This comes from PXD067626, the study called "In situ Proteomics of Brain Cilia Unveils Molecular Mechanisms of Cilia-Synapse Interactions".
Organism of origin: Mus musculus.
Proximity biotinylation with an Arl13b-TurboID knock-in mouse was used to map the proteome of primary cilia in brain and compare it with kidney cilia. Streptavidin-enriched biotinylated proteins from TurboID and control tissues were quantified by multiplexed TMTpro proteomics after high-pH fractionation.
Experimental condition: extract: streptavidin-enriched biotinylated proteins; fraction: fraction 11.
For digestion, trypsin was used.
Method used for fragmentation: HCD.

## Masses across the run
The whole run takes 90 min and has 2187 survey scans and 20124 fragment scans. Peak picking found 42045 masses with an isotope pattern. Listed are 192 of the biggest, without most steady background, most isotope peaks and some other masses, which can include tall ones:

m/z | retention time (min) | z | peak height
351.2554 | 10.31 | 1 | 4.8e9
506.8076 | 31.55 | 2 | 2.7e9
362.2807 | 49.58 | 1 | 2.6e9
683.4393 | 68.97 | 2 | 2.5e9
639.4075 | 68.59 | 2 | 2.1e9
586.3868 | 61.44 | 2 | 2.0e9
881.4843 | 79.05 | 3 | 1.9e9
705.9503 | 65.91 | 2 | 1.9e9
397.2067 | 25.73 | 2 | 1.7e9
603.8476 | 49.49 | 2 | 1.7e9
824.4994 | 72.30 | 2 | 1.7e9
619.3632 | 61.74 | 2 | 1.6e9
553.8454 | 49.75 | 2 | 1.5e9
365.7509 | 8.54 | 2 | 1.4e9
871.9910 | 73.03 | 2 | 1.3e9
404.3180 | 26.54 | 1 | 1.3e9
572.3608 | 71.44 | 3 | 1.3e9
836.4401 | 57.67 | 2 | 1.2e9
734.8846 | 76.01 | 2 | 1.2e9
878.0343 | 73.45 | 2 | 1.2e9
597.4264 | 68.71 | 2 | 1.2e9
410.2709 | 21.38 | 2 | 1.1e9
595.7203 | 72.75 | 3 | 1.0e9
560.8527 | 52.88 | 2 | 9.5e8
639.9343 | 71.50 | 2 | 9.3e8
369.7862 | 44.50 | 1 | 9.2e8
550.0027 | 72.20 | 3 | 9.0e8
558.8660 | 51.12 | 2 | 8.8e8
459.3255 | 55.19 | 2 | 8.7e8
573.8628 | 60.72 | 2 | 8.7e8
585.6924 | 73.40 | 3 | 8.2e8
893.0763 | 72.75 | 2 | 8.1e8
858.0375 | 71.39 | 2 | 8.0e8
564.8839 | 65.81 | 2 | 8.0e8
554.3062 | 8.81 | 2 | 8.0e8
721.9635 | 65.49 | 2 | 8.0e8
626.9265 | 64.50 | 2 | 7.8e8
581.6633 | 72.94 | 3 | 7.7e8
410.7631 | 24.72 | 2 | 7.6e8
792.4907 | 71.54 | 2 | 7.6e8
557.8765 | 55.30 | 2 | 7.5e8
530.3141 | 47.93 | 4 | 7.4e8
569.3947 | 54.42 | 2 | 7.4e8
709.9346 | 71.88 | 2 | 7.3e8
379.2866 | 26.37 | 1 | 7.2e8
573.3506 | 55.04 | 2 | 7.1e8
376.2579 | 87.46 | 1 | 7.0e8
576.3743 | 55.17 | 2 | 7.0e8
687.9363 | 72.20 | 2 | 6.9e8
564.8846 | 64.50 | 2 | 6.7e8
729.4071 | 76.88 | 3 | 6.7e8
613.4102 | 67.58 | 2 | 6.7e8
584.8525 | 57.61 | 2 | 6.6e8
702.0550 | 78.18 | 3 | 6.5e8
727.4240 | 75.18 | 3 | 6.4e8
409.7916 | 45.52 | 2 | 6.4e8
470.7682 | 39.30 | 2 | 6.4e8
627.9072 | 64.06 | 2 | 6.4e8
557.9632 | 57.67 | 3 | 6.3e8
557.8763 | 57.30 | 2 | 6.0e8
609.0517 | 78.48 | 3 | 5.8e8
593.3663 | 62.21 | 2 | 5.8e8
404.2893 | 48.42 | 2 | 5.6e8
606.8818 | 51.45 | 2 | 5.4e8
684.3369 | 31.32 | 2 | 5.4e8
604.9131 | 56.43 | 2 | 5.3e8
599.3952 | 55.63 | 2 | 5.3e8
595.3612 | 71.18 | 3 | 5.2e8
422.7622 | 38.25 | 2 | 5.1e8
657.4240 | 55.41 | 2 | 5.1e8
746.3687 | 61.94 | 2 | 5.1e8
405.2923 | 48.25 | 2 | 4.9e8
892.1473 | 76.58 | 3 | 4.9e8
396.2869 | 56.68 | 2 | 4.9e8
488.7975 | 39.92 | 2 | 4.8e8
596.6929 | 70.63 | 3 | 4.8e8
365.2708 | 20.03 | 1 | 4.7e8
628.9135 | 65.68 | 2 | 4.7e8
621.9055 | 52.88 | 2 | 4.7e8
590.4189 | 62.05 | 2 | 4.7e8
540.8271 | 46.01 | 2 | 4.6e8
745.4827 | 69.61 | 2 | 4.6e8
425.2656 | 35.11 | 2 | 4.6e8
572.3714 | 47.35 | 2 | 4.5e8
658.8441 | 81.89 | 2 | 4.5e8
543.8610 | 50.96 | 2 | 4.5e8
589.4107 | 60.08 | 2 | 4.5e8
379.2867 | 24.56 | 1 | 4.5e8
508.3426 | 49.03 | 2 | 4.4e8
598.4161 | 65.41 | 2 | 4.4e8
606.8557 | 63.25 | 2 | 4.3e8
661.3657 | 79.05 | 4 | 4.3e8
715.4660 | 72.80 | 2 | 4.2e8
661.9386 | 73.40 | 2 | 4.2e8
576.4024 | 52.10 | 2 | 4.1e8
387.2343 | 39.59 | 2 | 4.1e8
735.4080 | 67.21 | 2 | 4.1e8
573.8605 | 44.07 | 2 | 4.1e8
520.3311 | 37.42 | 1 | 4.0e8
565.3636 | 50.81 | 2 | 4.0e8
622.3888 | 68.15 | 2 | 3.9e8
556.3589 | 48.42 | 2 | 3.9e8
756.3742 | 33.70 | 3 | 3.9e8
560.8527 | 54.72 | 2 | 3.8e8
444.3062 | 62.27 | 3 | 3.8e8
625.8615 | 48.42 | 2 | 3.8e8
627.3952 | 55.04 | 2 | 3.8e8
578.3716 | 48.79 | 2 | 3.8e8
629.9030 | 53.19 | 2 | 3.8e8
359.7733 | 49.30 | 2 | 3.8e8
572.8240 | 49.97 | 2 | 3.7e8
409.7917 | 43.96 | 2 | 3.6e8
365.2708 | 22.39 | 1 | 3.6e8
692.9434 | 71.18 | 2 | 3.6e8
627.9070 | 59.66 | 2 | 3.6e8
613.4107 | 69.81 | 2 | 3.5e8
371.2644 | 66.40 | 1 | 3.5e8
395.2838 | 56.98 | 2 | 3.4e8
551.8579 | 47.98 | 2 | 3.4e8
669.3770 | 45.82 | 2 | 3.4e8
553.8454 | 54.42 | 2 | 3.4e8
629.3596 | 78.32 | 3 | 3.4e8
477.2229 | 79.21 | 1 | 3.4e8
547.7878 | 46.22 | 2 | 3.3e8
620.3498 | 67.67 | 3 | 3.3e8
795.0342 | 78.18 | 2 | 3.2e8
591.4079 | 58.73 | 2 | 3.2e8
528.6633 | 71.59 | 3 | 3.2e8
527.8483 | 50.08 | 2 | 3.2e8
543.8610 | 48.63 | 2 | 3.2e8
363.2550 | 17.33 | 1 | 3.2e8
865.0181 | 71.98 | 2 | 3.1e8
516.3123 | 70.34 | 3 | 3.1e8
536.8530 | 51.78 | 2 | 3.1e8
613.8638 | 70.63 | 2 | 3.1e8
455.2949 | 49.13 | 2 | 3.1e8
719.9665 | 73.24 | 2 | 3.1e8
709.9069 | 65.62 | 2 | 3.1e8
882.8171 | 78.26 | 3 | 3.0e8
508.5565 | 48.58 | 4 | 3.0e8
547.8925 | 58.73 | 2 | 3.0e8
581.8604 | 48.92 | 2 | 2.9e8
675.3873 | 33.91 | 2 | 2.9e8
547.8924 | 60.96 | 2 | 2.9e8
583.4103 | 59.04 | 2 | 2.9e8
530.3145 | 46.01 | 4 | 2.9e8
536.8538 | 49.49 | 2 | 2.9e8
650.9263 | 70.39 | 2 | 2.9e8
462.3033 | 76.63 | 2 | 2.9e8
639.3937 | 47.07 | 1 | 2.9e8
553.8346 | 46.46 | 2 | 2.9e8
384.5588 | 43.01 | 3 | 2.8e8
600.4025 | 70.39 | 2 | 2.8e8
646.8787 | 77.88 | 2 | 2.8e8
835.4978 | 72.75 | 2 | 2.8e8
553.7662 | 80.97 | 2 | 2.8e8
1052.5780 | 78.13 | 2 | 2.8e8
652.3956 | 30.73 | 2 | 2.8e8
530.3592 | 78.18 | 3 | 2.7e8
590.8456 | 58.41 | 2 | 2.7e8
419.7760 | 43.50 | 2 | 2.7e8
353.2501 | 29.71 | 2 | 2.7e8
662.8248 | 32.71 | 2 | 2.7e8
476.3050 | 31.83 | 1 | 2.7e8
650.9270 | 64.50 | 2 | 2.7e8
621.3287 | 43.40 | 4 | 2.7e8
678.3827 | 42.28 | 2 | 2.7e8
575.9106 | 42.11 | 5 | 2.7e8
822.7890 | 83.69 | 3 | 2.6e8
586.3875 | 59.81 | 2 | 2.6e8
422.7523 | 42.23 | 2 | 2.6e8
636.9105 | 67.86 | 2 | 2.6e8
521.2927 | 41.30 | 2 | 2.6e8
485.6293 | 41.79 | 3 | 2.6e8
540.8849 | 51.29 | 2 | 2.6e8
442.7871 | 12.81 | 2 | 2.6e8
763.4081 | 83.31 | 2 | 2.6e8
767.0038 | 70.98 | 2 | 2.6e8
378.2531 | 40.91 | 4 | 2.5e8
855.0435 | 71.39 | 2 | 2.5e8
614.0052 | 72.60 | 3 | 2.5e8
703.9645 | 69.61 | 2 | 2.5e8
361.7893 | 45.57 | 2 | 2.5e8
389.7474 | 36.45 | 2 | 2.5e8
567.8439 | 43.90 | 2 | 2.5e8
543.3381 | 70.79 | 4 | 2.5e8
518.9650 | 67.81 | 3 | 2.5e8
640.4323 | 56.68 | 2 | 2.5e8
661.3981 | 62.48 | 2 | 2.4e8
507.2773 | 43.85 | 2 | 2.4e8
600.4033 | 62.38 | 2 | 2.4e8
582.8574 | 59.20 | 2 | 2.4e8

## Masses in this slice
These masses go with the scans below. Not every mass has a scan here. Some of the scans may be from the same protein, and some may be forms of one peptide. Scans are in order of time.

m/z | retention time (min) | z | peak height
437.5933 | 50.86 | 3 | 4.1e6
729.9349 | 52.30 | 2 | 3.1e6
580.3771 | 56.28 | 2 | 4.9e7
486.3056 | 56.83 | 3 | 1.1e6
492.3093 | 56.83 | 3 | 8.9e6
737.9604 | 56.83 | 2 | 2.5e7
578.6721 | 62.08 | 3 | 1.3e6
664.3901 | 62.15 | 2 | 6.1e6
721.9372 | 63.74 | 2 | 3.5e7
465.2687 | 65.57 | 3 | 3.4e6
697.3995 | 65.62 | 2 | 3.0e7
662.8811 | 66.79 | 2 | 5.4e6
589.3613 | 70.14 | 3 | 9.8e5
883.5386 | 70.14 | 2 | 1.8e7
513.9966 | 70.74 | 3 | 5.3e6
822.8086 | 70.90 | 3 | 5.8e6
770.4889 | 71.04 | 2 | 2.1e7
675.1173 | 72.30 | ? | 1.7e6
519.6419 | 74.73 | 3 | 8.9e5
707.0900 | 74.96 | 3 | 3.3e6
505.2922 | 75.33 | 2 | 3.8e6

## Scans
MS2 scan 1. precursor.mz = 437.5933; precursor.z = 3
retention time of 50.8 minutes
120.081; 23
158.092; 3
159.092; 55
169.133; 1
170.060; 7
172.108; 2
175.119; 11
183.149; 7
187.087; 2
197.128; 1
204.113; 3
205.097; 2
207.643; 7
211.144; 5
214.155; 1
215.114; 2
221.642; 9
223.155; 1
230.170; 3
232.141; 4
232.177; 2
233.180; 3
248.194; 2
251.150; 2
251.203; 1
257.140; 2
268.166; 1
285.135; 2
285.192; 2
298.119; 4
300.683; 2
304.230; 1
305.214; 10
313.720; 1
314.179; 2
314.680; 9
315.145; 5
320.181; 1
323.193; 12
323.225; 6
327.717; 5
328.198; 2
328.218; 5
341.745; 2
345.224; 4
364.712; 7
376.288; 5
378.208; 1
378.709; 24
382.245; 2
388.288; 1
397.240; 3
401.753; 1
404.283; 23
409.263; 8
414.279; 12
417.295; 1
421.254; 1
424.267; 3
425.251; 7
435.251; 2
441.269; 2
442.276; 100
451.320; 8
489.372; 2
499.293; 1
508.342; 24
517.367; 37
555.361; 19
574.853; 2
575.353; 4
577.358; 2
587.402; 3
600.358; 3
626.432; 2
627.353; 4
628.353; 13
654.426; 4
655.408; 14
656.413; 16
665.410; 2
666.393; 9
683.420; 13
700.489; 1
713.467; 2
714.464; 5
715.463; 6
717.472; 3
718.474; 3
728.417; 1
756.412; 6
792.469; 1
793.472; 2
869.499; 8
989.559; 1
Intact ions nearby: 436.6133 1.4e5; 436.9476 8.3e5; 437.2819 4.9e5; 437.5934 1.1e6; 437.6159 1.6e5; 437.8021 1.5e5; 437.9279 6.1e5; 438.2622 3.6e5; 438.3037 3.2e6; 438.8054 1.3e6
Proposed sequence: (tmtpro)-HWQIPLGR
ID confidence: firm
From: Aromatic-L-amino-acid decarboxylase (Ddc, O88533)
Assigned peaks: 158.092 [y1-NH3]; 159.092 [imm(W)]; 175.119 [y1]; 183.149 [IP-CO internal]; 211.144 [IP internal]; 215.114 [y2-NH3]; 221.642 [b1^2]; 232.141 [y2]; 268.166 [PLG internal]; 305.214 [tag ion]; 314.680 [b2^2]; 315.145 [WQ internal]; 328.198 [y3-NH3]; 345.224 [y3]; 378.709 [b3^2]; 414.279 [a1]; 424.267 [y4-H2O]; 425.251 [y4-NH3]; 435.251 [b4^2]; 442.276 [b1]; 555.361 [y5]; 600.358 [a2]; 628.353 [b2]; 666.393 [y6-NH3]; 683.420 [y6]; 728.417 [a3]; 756.412 [b3]; 869.499 [b4]

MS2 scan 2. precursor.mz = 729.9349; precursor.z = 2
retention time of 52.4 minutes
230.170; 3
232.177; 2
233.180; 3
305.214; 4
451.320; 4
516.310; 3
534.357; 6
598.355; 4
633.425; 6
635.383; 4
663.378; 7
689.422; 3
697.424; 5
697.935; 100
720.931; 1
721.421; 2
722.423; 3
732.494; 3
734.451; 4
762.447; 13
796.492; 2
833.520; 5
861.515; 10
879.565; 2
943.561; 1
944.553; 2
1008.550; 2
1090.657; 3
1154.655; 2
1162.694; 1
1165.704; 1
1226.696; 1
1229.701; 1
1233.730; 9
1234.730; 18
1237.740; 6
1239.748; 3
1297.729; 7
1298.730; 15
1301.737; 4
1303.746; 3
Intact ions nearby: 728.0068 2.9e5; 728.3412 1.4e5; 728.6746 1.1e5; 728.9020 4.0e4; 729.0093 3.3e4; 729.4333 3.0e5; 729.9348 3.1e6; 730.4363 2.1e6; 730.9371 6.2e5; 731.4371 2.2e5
Proposed sequence: (tmtpro)-PNFVVM(ox)K(tmtpro)
ID confidence: firm
From: N-alpha-acetyltransferase 35, NatC auxiliary subunit (Naa35, Q6PHQ8)
Assigned peaks: 305.214 [tag ion]; 451.320 [y1]; 516.310 [b2]; 534.357 [y2-CH4SO]; 598.355 [y2]; 633.425 [y3-CH4SO]; 635.383 [a3]; 663.378 [b3]; 697.424 [y3]; 697.935 [parent-CH4SO^2]; 720.931 [parent-H2O^2]; 721.421 [parent-NH3^2]; 732.494 [y4-CH4SO]; 734.451 [a4]; 762.447 [b4]; 796.492 [y4]; 833.520 [a5]; 861.515 [b5]; 879.565 [y5-CH4SO]; 943.561 [y5]; 944.553 [b6-CH4SO]; 1008.550 [b6]

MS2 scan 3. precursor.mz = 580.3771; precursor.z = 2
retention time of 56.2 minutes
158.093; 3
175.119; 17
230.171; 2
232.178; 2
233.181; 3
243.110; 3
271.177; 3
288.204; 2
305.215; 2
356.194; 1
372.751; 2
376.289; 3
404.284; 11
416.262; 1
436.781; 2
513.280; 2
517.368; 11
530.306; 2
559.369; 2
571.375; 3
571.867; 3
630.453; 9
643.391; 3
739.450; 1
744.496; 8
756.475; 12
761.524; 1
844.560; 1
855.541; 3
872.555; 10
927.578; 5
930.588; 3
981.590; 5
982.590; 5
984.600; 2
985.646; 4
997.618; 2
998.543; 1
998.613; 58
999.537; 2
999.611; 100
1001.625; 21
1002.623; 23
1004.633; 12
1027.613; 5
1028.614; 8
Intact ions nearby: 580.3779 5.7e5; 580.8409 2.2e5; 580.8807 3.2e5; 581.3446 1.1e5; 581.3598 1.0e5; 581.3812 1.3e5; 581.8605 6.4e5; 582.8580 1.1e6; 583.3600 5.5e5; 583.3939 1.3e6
Proposed sequence: (tmtpro)-VLLNQLR
ID confidence: firm
From: Gamma-tubulin complex component 3 (Tubgcp3, P58854)
Assigned peaks: 158.093 [y1-NH3]; 175.119 [y1]; 271.177 [y2-NH3]; 288.204 [y2]; 305.215 [tag ion]; 356.194 [LNQ internal]; 376.289 [a1]; 404.284 [b1]; 416.262 [y3]; 513.280 [y4-NH3]; 517.368 [b2]; 530.306 [y4]; 571.375 [parent-H2O^2]; 571.867 [parent-NH3^2]; 630.453 [b3]; 643.391 [y5]; 739.450 [y6-NH3]; 744.496 [b4]; 756.475 [y6]; 844.560 [a5]; 872.555 [b5]; 985.646 [b6]

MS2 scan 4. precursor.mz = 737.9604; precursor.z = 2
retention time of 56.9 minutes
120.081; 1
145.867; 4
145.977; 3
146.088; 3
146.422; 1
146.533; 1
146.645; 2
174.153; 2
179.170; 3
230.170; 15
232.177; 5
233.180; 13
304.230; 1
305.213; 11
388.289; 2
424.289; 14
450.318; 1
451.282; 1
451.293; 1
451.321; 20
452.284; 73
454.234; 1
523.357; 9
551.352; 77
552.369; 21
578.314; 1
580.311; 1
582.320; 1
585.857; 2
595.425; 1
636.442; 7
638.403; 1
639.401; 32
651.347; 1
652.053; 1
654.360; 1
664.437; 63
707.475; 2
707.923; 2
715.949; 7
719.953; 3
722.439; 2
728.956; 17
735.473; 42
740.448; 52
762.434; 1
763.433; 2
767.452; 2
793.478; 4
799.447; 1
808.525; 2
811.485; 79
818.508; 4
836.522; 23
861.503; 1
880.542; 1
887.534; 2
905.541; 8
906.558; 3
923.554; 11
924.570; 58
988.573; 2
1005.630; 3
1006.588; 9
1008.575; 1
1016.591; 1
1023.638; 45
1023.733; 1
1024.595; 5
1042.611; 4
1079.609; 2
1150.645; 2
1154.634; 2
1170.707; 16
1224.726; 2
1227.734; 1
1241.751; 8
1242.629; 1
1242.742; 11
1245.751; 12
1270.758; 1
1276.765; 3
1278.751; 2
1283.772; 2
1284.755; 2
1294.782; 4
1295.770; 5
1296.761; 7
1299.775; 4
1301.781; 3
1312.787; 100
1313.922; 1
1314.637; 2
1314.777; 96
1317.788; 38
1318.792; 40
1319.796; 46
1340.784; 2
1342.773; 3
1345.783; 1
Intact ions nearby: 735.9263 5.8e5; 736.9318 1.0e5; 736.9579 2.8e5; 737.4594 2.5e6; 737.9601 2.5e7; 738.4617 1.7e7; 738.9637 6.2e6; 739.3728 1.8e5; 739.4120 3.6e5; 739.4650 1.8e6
Proposed sequence: (tmtpro)-FVIATSTK(tmtpro)
ID confidence: firm
From: Large ribosomal subunit protein eL6 (Rpl6, P47911)
Assigned peaks: 120.081 [imm(F)]; 305.213 [tag ion]; 424.289 [a1]; 451.321 [y1]; 452.284 [b1]; 523.357 [a2]; 551.352 [b2]; 552.369 [y2]; 636.442 [a3]; 639.401 [y3]; 664.437 [b3]; 707.475 [a4]; 722.439 [y4-H2O]; 728.956 [parent-H2O^2]; 735.473 [b4]; 740.448 [y4]; 793.478 [y5-H2O]; 808.525 [a5]; 811.485 [y5]; 818.508 [b5-H2O]; 836.522 [b5]; 905.541 [b6-H2O]; 906.558 [y6-H2O]; 923.554 [b6]; 924.570 [y6]; 1005.630 [y7-H2O]; 1006.588 [b7-H2O]; 1023.638 [y7]; 1024.595 [b7]

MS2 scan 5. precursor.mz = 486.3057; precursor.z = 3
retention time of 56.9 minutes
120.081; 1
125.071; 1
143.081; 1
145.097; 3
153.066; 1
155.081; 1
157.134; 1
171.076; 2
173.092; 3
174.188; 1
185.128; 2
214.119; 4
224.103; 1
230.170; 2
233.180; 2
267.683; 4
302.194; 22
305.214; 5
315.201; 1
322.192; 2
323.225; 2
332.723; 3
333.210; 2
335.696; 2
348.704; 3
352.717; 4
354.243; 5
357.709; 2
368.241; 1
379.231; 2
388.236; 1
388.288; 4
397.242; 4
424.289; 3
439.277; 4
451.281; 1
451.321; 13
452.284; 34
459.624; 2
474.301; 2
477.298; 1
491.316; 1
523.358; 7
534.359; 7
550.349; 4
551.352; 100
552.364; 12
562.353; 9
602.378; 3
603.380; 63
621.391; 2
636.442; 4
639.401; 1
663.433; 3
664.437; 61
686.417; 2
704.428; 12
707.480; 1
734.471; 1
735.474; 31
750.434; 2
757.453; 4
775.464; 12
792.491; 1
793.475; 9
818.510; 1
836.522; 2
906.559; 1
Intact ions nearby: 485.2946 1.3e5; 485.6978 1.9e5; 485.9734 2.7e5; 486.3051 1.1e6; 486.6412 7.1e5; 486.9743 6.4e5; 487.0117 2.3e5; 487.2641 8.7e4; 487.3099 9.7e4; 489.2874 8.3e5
Proposed sequence: (tmtpro)-FVIAT(-h2o)STK(tmtpro)
ID confidence: speculative
Next best: (tmtpro)-FVIATST(-h2o)K(tmtpro) - speculative; (tmtpro)-FVIATS(-h2o)TK(tmtpro) - speculative
From: Large ribosomal subunit protein eL6 (Rpl6, P47911)
Assigned peaks under the best match: 120.081 [imm(F)]; 143.081 [T(-h2o)S-CO internal]; 153.066 [T(-h2o)S-H2O internal]; 155.081 [AT(-h2o) internal]; 157.134 [IA-CO internal]; 171.076 [T(-h2o)S internal]; 185.128 [IA internal]; 267.683 [y2-H2O^2]; 305.214 [tag ion]; 352.717 [y4-H2O^2]; 388.236 [y5-H2O^2]; 397.242 [y5^2]; 424.289 [a1]; 451.321 [y1]; 452.284 [b1]; 523.358 [a2]; 534.359 [y2-H2O]; 551.352 [b2]; 552.364 [y2]; 621.391 [y3-H2O]; 636.442 [a3]; 639.401 [y3]; 664.437 [b3]; 704.428 [y4-H2O]; 707.480 [a4]; 735.474 [b4]; 775.464 [y5-H2O]; 793.475 [y5]; 818.510 [b5]; 906.559 [y6]

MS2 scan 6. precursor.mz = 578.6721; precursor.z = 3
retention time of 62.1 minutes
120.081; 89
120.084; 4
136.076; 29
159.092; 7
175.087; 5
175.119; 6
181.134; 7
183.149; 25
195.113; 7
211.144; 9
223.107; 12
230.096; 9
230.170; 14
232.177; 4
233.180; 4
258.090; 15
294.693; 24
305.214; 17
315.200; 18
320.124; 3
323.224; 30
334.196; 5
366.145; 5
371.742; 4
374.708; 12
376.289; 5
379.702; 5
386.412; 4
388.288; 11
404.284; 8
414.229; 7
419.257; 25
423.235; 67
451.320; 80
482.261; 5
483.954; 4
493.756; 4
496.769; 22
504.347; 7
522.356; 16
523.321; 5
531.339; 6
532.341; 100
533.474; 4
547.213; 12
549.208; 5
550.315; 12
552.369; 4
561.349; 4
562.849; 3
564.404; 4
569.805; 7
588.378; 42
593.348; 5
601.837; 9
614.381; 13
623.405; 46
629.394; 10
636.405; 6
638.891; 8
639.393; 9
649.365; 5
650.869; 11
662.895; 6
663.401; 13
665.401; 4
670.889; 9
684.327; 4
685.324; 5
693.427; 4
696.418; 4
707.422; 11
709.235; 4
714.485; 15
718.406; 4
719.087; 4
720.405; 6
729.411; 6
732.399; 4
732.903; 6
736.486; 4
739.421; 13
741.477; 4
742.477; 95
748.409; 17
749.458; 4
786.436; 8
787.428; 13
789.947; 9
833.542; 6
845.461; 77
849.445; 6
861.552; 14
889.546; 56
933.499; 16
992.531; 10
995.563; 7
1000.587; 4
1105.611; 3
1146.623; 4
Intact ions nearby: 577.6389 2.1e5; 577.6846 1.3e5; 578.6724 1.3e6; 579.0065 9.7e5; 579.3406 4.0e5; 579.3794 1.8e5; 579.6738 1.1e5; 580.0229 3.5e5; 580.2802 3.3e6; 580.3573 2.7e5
Proposed sequence: (tmtpro)-NLPIFPC(cam)HK(tmtpro)
ID confidence: firm
From: Regulator of G protein signaling 7 (Rgs7, A0A0A6YW36)
Assigned peaks: 120.081 [imm(F)]; 183.149 [LP-CO internal]; 211.144 [LP internal]; 230.096 [PC(cam)-CO internal]; 258.090 [PC(cam) internal]; 294.693 [y2^2]; 305.214 [tag ion]; 374.708 [y3^2]; 419.257 [b1]; 423.235 [y4^2]; 451.320 [y1]; 496.769 [y5^2]; 504.347 [a2]; 532.341 [b2]; 588.378 [y2]; 601.837 [y7^2]; 629.394 [b3]; 714.485 [a4]; 742.477 [b4]; 748.409 [y3]; 845.461 [y4]; 861.552 [a5]; 889.546 [b5]; 992.531 [y5]; 1105.611 [y6]; 1146.623 [b7]

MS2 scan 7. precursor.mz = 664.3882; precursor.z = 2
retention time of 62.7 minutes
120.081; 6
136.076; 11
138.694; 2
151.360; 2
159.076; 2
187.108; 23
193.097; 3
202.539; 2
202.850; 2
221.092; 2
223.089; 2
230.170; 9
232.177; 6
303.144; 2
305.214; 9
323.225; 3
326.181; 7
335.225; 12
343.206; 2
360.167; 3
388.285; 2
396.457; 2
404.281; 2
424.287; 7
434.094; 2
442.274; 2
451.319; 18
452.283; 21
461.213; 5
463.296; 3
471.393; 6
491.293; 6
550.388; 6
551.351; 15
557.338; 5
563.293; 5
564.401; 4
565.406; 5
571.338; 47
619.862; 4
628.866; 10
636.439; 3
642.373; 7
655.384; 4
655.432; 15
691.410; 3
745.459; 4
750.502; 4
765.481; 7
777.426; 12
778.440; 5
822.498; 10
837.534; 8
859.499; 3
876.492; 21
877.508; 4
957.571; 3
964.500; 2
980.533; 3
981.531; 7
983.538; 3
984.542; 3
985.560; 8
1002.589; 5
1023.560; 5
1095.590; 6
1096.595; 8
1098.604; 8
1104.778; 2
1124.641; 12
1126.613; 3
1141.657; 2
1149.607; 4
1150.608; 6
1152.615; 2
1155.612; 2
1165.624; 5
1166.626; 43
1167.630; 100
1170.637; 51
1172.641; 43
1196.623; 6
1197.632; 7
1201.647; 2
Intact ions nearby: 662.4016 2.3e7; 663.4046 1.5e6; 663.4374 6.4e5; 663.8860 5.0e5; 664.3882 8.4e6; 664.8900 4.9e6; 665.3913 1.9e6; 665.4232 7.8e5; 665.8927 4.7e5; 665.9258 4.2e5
Proposed sequence: (tmtpro)-FVLTGYRPA
ID confidence: firm
From: Progestin and adipoQ receptor family member 4 (Paqr4, Q9JJE4)
Assigned peaks: 120.081 [imm(F)]; 136.076 [imm(Y)]; 187.108 [y2]; 305.214 [tag ion]; 326.181 [y3-NH3]; 343.206 [y3]; 424.287 [a1]; 452.283 [b1]; 551.351 [b2]; 563.293 [y5]; 571.338 [b7^2]; 619.862 [b8^2]; 636.439 [a3]; 655.384 [parent-H2O^2]; 765.481 [b4]; 777.426 [y7]; 822.498 [b5]; 876.492 [y8]; 957.571 [a6]; 985.560 [b6]; 1124.641 [b7-NH3]; 1141.657 [b7]

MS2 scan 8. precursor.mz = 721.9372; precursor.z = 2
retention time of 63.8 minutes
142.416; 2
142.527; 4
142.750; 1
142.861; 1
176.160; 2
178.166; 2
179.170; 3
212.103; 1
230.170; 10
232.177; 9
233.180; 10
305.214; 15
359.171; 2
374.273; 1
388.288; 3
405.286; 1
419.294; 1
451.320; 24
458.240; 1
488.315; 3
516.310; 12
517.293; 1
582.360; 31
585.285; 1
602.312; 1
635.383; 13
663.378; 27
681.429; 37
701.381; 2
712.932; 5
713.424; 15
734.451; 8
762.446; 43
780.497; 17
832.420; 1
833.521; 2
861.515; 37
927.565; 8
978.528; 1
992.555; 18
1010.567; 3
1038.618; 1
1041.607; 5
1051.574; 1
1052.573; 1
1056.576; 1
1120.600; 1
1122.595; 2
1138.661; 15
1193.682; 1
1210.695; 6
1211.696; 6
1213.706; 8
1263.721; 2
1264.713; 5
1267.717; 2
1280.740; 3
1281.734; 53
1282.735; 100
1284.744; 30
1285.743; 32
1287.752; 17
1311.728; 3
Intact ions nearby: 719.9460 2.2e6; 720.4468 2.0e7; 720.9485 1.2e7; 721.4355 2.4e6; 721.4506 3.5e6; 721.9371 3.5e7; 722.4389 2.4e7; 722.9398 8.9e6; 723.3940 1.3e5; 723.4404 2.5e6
Relative to scan 2, this peptide measures about 16.00 Da lighter. The peaks in common include scan 2's b2, b3, b4, b5 and y1. Moved by the same mass: that scan's b6 to 992.555, y2 to 582.360, y3 to 681.429, y4 to 780.497, y5 to 927.565.
Proposed sequence: (tmtpro)-PNFVVMK(tmtpro)
ID confidence: firm
From: N-alpha-acetyltransferase 35, NatC auxiliary subunit (Naa35, Q6PHQ8)
Assigned peaks: 305.214 [tag ion]; 374.273 [a1]; 451.320 [y1]; 488.315 [a2]; 516.310 [b2]; 582.360 [y2]; 635.383 [a3]; 663.378 [b3]; 681.429 [y3]; 712.932 [parent-H2O^2]; 713.424 [parent-NH3^2]; 734.451 [a4]; 762.446 [b4]; 780.497 [y4]; 833.521 [a5]; 861.515 [b5]; 927.565 [y5]; 992.555 [b6]; 1041.607 [y6]

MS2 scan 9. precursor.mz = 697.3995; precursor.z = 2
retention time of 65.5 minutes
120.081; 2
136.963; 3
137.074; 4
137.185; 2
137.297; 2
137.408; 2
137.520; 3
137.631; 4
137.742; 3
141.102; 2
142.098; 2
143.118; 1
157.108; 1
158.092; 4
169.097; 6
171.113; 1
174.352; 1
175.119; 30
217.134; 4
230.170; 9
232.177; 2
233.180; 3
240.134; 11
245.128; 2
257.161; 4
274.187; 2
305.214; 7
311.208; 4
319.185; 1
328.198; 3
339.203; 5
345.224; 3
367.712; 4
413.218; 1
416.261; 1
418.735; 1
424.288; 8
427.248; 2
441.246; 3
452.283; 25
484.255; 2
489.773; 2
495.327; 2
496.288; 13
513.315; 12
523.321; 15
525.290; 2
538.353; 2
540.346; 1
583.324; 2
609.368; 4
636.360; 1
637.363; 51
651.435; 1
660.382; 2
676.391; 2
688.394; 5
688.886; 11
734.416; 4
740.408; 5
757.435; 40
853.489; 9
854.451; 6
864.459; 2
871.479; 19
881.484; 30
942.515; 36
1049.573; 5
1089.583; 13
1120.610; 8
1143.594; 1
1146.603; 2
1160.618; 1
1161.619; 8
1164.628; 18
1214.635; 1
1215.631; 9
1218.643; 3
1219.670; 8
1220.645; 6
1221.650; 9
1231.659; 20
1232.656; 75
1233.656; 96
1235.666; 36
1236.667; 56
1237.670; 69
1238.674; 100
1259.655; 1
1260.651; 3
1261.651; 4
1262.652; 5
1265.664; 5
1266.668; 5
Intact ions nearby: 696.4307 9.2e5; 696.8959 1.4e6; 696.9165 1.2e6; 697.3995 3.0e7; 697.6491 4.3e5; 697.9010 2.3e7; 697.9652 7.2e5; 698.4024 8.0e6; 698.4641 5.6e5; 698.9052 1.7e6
Proposed sequence: (tmtpro)-FANPFPAAVR
ID confidence: firm
From: Propionyl-CoA carboxylase beta chain, mitochondrial (Pccb, Q99MN9)
Assigned peaks: 120.081 [imm(F)]; 157.108 [y1-H2O]; 158.092 [y1-NH3]; 175.119 [y1]; 240.134 [PAA internal]; 257.161 [y5^2]; 274.187 [y2]; 305.214 [tag ion]; 328.198 [y3-NH3]; 339.203 [PAAV internal]; 345.224 [y3]; 413.218 [PFPA internal]; 416.261 [y4]; 424.288 [a1]; 452.283 [b1]; 484.255 [PFPAA internal]; 495.327 [a2]; 496.288 [y5-NH3]; 513.315 [y5]; 523.321 [b2]; 583.324 [PFPAAV internal]; 609.368 [a3]; 637.363 [b3]; 660.382 [y6]; 688.394 [parent-H2O^2]; 688.886 [parent-NH3^2]; 734.416 [b4]; 740.408 [y7-NH3]; 757.435 [y7]; 853.489 [a5]; 854.451 [y8-NH3]; 864.459 [b5-NH3]; 871.479 [y8]; 881.484 [b5]; 942.515 [y9]; 1049.573 [b7]; 1120.610 [b8]; 1219.670 [b9]

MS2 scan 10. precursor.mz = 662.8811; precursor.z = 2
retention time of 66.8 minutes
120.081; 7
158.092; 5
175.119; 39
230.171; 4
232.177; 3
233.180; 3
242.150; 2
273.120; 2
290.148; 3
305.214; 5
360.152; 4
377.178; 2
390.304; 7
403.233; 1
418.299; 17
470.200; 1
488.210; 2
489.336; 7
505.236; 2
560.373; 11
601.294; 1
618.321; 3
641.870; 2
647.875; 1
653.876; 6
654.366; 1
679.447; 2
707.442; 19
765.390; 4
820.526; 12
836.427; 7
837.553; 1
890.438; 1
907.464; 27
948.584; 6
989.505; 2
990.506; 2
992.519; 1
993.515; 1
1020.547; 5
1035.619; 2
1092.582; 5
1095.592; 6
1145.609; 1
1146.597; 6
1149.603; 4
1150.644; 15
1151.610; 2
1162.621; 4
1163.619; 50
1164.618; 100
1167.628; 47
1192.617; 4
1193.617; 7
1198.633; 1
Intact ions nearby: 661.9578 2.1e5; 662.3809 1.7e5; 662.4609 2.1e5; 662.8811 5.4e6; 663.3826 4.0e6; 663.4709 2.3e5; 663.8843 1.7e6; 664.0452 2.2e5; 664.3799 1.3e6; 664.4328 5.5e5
Proposed sequence: (tmtpro)-IAAFLQSDR
ID confidence: firm
From: Glutathione S-transferase Mu 5 (Gstm5, P48774)
Assigned peaks: 120.081 [imm(F)]; 158.092 [y1-NH3]; 175.119 [y1]; 242.150 [LQ internal]; 273.120 [y2-NH3]; 290.148 [y2]; 305.214 [tag ion]; 360.152 [y3-NH3]; 377.178 [y3]; 390.304 [a1]; 403.233 [AAFL internal]; 418.299 [b1]; 488.210 [y4-NH3]; 489.336 [b2]; 505.236 [y4]; 560.373 [b3]; 601.294 [y5-NH3]; 618.321 [y5]; 653.876 [parent-H2O^2]; 654.366 [parent-NH3^2]; 679.447 [a4]; 707.442 [b4]; 765.390 [y6]; 820.526 [b5]; 836.427 [y7]; 890.438 [y8-NH3]; 907.464 [y8]; 948.584 [b6]; 1035.619 [b7]; 1150.644 [b8]

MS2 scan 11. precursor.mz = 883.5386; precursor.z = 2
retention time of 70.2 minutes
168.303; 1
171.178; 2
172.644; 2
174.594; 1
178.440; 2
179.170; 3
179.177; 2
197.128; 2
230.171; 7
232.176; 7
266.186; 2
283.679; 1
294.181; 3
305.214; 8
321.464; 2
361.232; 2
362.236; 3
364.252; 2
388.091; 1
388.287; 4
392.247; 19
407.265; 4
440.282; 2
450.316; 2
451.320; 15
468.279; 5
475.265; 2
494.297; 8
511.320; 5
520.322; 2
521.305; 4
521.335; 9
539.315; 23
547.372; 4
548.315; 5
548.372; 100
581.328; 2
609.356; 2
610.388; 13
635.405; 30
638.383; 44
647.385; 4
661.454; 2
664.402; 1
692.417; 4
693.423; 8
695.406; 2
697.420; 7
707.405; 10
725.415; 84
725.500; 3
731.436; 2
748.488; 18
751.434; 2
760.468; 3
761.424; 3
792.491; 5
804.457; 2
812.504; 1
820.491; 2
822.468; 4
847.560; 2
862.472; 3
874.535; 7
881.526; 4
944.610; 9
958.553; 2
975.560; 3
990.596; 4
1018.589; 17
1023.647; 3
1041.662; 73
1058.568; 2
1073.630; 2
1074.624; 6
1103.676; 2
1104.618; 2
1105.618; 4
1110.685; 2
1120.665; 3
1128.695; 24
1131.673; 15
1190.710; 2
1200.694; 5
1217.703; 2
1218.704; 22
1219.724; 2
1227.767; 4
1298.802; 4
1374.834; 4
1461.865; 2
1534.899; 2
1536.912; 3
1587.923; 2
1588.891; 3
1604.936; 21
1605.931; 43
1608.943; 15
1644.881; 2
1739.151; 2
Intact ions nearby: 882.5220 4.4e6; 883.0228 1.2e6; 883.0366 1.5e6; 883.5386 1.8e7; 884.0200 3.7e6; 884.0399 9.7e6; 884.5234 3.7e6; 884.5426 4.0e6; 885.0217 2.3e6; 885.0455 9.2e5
Proposed sequence: (tmtpro)-SFVSPPVLSPK(tmtpro)
ID confidence: firm
From: N-alpha-acetyltransferase 35, NatC auxiliary subunit (Naa35, Q6PHQ8)
Assigned peaks: 197.128 [PV internal]; 294.181 [PPV internal]; 305.214 [tag ion]; 364.252 [a1]; 392.247 [b1]; 407.265 [PPVL internal]; 451.320 [y1]; 494.297 [PPVLS internal]; 511.320 [a2]; 521.305 [b2-H2O]; 521.335 [y7^2]; 539.315 [b2]; 548.372 [y2]; 610.388 [a3]; 635.405 [y3]; 638.383 [b3]; 697.420 [a4]; 707.405 [b4-H2O]; 725.415 [b4]; 748.488 [y4]; 804.457 [b5-H2O]; 822.468 [b5]; 847.560 [y5]; 874.535 [parent-H2O^2]; 944.610 [y6]; 990.596 [a7]; 1018.589 [b7]; 1023.647 [y7-H2O]; 1041.662 [y7]; 1103.676 [a8]; 1110.685 [y8-H2O]; 1128.695 [y8]; 1131.673 [b8]; 1190.710 [a9]; 1200.694 [b9-H2O]; 1218.704 [b9]; 1227.767 [y9]; 1374.834 [y10]

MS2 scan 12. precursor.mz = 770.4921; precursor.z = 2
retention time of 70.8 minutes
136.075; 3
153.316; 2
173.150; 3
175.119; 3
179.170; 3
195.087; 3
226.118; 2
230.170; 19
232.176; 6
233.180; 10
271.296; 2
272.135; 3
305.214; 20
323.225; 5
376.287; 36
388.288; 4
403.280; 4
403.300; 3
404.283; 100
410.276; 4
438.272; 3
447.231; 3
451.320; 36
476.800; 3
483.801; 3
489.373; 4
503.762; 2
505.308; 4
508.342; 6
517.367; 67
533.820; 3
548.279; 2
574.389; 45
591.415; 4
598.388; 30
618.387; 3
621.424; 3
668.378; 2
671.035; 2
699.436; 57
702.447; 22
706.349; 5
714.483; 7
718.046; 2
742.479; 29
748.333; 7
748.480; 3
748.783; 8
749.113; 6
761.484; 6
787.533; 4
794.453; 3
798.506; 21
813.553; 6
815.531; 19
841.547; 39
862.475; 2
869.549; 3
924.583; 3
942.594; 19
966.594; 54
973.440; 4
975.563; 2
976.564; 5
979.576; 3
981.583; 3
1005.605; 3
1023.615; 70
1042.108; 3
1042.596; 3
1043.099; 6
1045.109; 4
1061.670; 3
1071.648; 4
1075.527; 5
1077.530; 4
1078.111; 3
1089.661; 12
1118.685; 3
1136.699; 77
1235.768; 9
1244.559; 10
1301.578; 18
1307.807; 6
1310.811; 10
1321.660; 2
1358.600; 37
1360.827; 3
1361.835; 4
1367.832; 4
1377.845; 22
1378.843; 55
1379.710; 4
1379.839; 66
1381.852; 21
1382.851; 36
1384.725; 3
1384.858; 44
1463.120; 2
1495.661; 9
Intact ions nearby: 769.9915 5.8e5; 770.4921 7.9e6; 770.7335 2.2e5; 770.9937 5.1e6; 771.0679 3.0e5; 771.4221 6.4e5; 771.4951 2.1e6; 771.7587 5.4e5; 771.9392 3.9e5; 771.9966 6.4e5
Proposed sequence: (tmtpro)-VLGPAVTFK(tmtpro)
ID confidence: firm
From: Receptor-type tyrosine-protein phosphatase N2 (Ptprn2, P80560)
Assigned peaks: 226.118 [GPA internal]; 305.214 [tag ion]; 376.287 [a1]; 404.283 [b1]; 451.320 [y1]; 483.801 [y6^2]; 489.373 [a2]; 517.367 [b2]; 574.389 [b3]; 598.388 [y2]; 699.436 [y3]; 714.483 [a5]; 742.479 [b5]; 761.484 [parent-H2O^2]; 798.506 [y4]; 813.553 [a6]; 841.547 [b6]; 869.549 [y5]; 924.583 [b7-H2O]; 942.594 [b7]; 966.594 [y6]; 1005.605 [y7-H2O]; 1023.615 [y7]; 1061.670 [a8]; 1071.648 [b8-H2O]; 1089.661 [b8]; 1118.685 [y8-H2O]; 1136.699 [y8]

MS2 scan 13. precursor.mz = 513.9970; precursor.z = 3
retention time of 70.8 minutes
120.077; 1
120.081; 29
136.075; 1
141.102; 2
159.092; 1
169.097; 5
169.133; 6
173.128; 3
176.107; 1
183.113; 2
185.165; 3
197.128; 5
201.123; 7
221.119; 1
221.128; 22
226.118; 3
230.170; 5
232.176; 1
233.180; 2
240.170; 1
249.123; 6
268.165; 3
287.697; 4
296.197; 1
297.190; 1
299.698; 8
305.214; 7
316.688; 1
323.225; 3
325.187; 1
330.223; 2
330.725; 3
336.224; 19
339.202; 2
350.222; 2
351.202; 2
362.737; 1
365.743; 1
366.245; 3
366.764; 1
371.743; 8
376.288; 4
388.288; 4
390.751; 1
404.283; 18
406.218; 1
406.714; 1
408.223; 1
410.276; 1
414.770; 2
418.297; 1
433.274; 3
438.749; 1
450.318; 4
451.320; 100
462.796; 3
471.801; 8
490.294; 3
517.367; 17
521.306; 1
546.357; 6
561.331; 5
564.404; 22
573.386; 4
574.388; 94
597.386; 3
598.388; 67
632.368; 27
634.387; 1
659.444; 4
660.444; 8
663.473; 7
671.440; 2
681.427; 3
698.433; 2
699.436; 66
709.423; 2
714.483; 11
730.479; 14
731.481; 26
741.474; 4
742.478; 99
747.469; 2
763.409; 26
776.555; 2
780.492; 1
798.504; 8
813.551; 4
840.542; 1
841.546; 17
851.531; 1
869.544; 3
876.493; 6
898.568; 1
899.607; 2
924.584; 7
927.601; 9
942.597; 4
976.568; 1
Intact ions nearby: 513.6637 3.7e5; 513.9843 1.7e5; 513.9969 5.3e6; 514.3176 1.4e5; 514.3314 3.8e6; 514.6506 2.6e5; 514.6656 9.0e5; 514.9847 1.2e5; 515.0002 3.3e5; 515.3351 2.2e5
The same neutral mass as scan 12, at another charge and at about the same time. Shared peaks include that scan's b5, b6, b7, y1, y2, y3, y4 and y5.
Proposed sequence: (tmtpro)-VLGPAVTFK(tmtpro)
ID confidence: firm
From: Receptor-type tyrosine-protein phosphatase N2 (Ptprn2, P80560)
Assigned peaks: 120.081 [imm(F)]; 141.102 [PA-CO internal]; 169.097 [PA internal]; 173.128 [VT-CO internal]; 183.113 [VT-H2O internal]; 201.123 [VT internal]; 221.128 [TF-CO internal]; 226.118 [GPA internal]; 249.123 [TF internal]; 268.165 [LGP internal]; 299.698 [y2^2]; 305.214 [tag ion]; 325.187 [GPAV internal]; 339.202 [LGPA internal]; 350.222 [y3^2]; 376.288 [a1]; 390.751 [y4-H2O^2]; 404.283 [b1]; 451.320 [y1]; 517.367 [b2]; 574.388 [b3]; 598.388 [y2]; 671.440 [b4]; 681.427 [y3-H2O]; 699.436 [y3]; 714.483 [a5]; 742.478 [b5]; 780.492 [y4-H2O]; 798.504 [y4]; 813.551 [a6]; 841.546 [b6]; 851.531 [y5-H2O]; 869.544 [y5]; 924.584 [b7-H2O]; 942.597 [b7]

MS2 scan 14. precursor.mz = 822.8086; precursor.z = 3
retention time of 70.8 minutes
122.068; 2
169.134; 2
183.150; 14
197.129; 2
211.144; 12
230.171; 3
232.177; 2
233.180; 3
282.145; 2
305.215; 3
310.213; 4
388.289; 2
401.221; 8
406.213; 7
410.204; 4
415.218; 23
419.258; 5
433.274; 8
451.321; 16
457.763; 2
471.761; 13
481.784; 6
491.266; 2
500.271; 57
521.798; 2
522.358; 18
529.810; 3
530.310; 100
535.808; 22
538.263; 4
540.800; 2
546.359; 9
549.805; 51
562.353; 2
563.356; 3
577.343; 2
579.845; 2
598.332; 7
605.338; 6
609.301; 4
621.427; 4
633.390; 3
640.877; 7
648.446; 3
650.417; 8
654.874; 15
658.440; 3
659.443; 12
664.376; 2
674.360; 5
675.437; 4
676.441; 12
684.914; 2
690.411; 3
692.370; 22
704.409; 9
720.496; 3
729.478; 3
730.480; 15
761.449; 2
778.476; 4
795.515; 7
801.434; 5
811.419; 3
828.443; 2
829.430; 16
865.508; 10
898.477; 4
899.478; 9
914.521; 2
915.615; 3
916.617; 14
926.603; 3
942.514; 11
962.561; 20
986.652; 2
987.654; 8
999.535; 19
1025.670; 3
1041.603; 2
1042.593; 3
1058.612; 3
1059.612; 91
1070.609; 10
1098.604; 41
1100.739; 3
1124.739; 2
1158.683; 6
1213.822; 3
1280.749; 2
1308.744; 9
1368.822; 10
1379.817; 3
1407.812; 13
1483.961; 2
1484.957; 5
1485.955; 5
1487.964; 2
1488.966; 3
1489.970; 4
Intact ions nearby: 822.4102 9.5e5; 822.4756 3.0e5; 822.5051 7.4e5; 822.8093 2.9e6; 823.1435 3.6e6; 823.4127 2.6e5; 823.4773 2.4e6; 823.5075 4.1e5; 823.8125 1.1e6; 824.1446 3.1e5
Proposed sequence: (tmtpro)-NWSHLGVPIVPPSQQAK(tmtpro)
ID confidence: firm
From: Syntaxin-binding protein 3 (Stxbp3, Q60770)
Assigned peaks: 169.134 [VP-CO internal]; 183.150 [PI-CO internal]; 197.129 [VP internal]; 211.144 [PI internal]; 282.145 [PPS internal]; 305.215 [tag ion]; 310.213 [VPI internal]; 406.213 [b4-H2O^2]; 410.204 [PPSQ internal]; 415.218 [b4^2]; 419.258 [b1]; 451.321 [y1]; 471.761 [b5^2]; 481.784 [y6^2]; 491.266 [b6-H2O^2]; 500.271 [b6^2]; 521.798 [y7-NH3^2]; 522.358 [y2]; 530.310 [y7^2]; 538.263 [PPSQQ internal]; 540.800 [b7-H2O^2]; 549.805 [b7^2]; 577.343 [a2]; 579.845 [y8^2]; 598.332 [b8^2]; 605.338 [b2]; 609.301 [PPSQQA internal]; 633.390 [y3-NH3]; 650.417 [y3]; 654.874 [b9^2]; 664.376 [a3]; 674.360 [b3-H2O]; 684.914 [y10^2]; 692.370 [b3]; 704.409 [b10^2]; 761.449 [y4-NH3]; 778.476 [y4]; 801.434 [a4]; 811.419 [b4-H2O]; 829.430 [b4]; 865.508 [y5]; 914.521 [a5]; 942.514 [b5]; 962.561 [y6]; 999.535 [b6]; 1041.603 [y7-H2O]; 1042.593 [y7-NH3]; 1059.612 [y7]; 1070.609 [a7]; 1098.604 [b7]; 1158.683 [y8]; 1280.749 [a9]; 1308.744 [b9]; 1368.822 [y10]; 1379.817 [a10]; 1407.812 [b10]

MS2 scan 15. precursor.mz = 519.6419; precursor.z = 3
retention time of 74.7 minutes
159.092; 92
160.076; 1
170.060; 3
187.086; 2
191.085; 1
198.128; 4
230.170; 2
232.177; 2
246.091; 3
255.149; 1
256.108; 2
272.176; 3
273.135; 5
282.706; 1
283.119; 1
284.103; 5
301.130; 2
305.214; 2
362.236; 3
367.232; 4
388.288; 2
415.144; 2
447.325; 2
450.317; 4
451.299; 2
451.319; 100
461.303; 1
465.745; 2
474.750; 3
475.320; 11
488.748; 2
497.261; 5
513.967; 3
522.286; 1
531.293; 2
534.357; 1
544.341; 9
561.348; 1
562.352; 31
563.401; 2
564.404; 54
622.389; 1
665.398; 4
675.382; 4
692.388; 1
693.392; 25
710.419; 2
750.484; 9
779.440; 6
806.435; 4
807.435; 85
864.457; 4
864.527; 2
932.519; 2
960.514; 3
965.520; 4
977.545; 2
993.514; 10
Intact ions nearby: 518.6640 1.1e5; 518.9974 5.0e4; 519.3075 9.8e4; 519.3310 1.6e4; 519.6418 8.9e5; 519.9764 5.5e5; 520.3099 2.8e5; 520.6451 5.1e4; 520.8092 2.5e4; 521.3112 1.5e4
Proposed sequence: (tmtpro)-GLSMNWLK(tmtpro)
ID confidence: firm
From: Mitochondrial coenzyme A transporter SLC25A42 (Slc25a42, Q8R0Y8)
Assigned peaks: 159.092 [imm(W)]; 246.091 [MN internal]; 273.135 [NW-CO internal]; 282.706 [y2^2]; 301.130 [NW internal]; 305.214 [tag ion]; 362.236 [b1]; 367.232 [y3-NH3^2]; 447.325 [a2]; 451.319 [y1]; 475.320 [b2]; 513.967 [parent-NH3^3]; 534.357 [a3]; 544.341 [b3-H2O]; 562.352 [b3]; 564.404 [y2]; 665.398 [a4]; 675.382 [b4-H2O]; 693.392 [b4]; 750.484 [y3]; 779.440 [a5]; 807.435 [b5]; 864.527 [y4]; 965.520 [a6]; 993.514 [b6]

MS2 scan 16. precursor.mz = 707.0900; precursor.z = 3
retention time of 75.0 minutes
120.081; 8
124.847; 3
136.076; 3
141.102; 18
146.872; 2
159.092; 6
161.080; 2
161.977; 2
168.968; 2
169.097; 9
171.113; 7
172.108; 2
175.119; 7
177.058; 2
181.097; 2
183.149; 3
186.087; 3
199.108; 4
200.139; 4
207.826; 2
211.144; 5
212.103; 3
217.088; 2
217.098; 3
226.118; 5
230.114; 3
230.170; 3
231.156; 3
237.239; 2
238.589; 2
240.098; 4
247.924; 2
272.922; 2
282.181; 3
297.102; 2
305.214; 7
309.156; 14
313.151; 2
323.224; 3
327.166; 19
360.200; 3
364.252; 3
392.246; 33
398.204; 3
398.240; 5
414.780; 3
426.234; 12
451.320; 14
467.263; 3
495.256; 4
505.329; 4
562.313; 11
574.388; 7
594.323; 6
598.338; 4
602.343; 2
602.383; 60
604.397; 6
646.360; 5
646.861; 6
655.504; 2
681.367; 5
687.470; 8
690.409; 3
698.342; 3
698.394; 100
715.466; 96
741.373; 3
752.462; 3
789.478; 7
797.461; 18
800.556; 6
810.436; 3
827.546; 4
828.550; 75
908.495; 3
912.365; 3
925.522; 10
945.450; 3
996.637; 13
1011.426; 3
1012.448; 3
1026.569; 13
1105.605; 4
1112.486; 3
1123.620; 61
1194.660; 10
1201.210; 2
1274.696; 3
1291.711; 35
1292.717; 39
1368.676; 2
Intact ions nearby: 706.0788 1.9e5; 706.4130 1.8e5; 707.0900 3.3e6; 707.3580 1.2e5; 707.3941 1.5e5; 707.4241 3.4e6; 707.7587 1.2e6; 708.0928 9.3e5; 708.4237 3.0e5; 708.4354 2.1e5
Proposed sequence: (tmtpro)-SPLLLPAPTQVPQLQGR
ID confidence: firm
From: Coiled-coil domain-containing protein 22 (Ccdc22, Q9JIG7)
Assigned peaks: 141.102 [PA-CO internal]; 169.097 [PA internal]; 171.113 [PT-CO internal]; 175.119 [y1]; 181.097 [PT-H2O internal]; 183.149 [PL-CO internal]; 186.087 [QG internal]; 199.108 [PT internal]; 211.144 [PL internal]; 212.103 [TQ-H2O internal]; 226.118 [PQ internal]; 230.114 [TQ internal]; 282.181 [LPA internal]; 305.214 [tag ion]; 309.156 [PTQ-H2O internal]; 327.166 [PTQ internal]; 360.200 [y3]; 364.252 [a1]; 392.246 [b1]; 398.204 [APTQ internal]; 426.234 [PTQV internal]; 467.263 [PQLQ internal]; 495.256 [PAPTQ internal]; 562.313 [y10^2]; 574.388 [a3]; 594.323 [PAPTQV internal]; 602.383 [b3]; 646.360 [y12^2]; 646.861 [y12^2 iso1]; 681.367 [y6-NH3]; 687.470 [a4]; 698.394 [y6]; 715.466 [b4]; 797.461 [y7]; 800.556 [a5]; 828.550 [b5]; 908.495 [y8-NH3]; 925.522 [y8]; 996.637 [b7]; 1026.569 [y9]; 1105.605 [y10-H2O]; 1123.620 [y10]; 1194.660 [y11]; 1291.711 [y12]; 1292.717 [y12 iso1]

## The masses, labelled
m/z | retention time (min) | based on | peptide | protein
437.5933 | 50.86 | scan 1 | (tmtpro)-HWQIPLGR | Ddc
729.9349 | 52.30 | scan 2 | (tmtpro)-PNFVVM(ox)K(tmtpro) | Naa35
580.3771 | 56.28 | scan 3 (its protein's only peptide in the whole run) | (tmtpro)-VLLNQLR | Tubgcp3 (rests on one peptide)
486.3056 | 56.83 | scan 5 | (tmtpro)-FVIAT(-h2o)STK(tmtpro) (site uncertain) | Rpl6
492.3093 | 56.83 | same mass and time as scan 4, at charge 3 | (tmtpro)-FVIATSTK(tmtpro) | Rpl6
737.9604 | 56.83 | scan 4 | (tmtpro)-FVIATSTK(tmtpro) | Rpl6
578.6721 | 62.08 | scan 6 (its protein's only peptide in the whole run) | (tmtpro)-NLPIFPC(cam)HK(tmtpro) | Rgs7 (rests on one peptide)
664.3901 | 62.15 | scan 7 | (tmtpro)-FVLTGYRPA | Paqr4
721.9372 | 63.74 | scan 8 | (tmtpro)-PNFVVMK(tmtpro) | Naa35
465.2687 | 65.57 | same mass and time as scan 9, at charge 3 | (tmtpro)-FANPFPAAVR | Pccb
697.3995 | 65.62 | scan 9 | (tmtpro)-FANPFPAAVR | Pccb
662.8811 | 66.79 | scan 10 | (tmtpro)-IAAFLQSDR | Gstm5
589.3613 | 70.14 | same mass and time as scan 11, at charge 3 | (tmtpro)-SFVSPPVLSPK(tmtpro) | Naa35
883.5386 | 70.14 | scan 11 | (tmtpro)-SFVSPPVLSPK(tmtpro) | Naa35
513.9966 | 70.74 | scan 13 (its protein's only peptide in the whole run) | (tmtpro)-VLGPAVTFK(tmtpro) | Ptprn2 (rests on one peptide)
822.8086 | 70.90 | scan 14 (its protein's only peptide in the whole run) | (tmtpro)-NWSHLGVPIVPPSQQAK(tmtpro) | Stxbp3 (rests on one peptide)
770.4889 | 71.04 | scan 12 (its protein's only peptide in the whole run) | (tmtpro)-VLGPAVTFK(tmtpro) | Ptprn2 (rests on one peptide)
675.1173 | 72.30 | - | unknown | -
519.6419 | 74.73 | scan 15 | (tmtpro)-GLSMNWLK(tmtpro) | Slc25a42
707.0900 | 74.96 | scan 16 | (tmtpro)-SPLLLPAPTQVPQLQGR | Ccdc22
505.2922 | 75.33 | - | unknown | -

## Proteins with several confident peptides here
- Scans 2, 8 and 11: 2 peptides of N-alpha-acetyltransferase 35, NatC auxiliary subunit (Naa35, Q6PHQ8). These scans cover residues 398-408 and 689-695 of its 725 residues.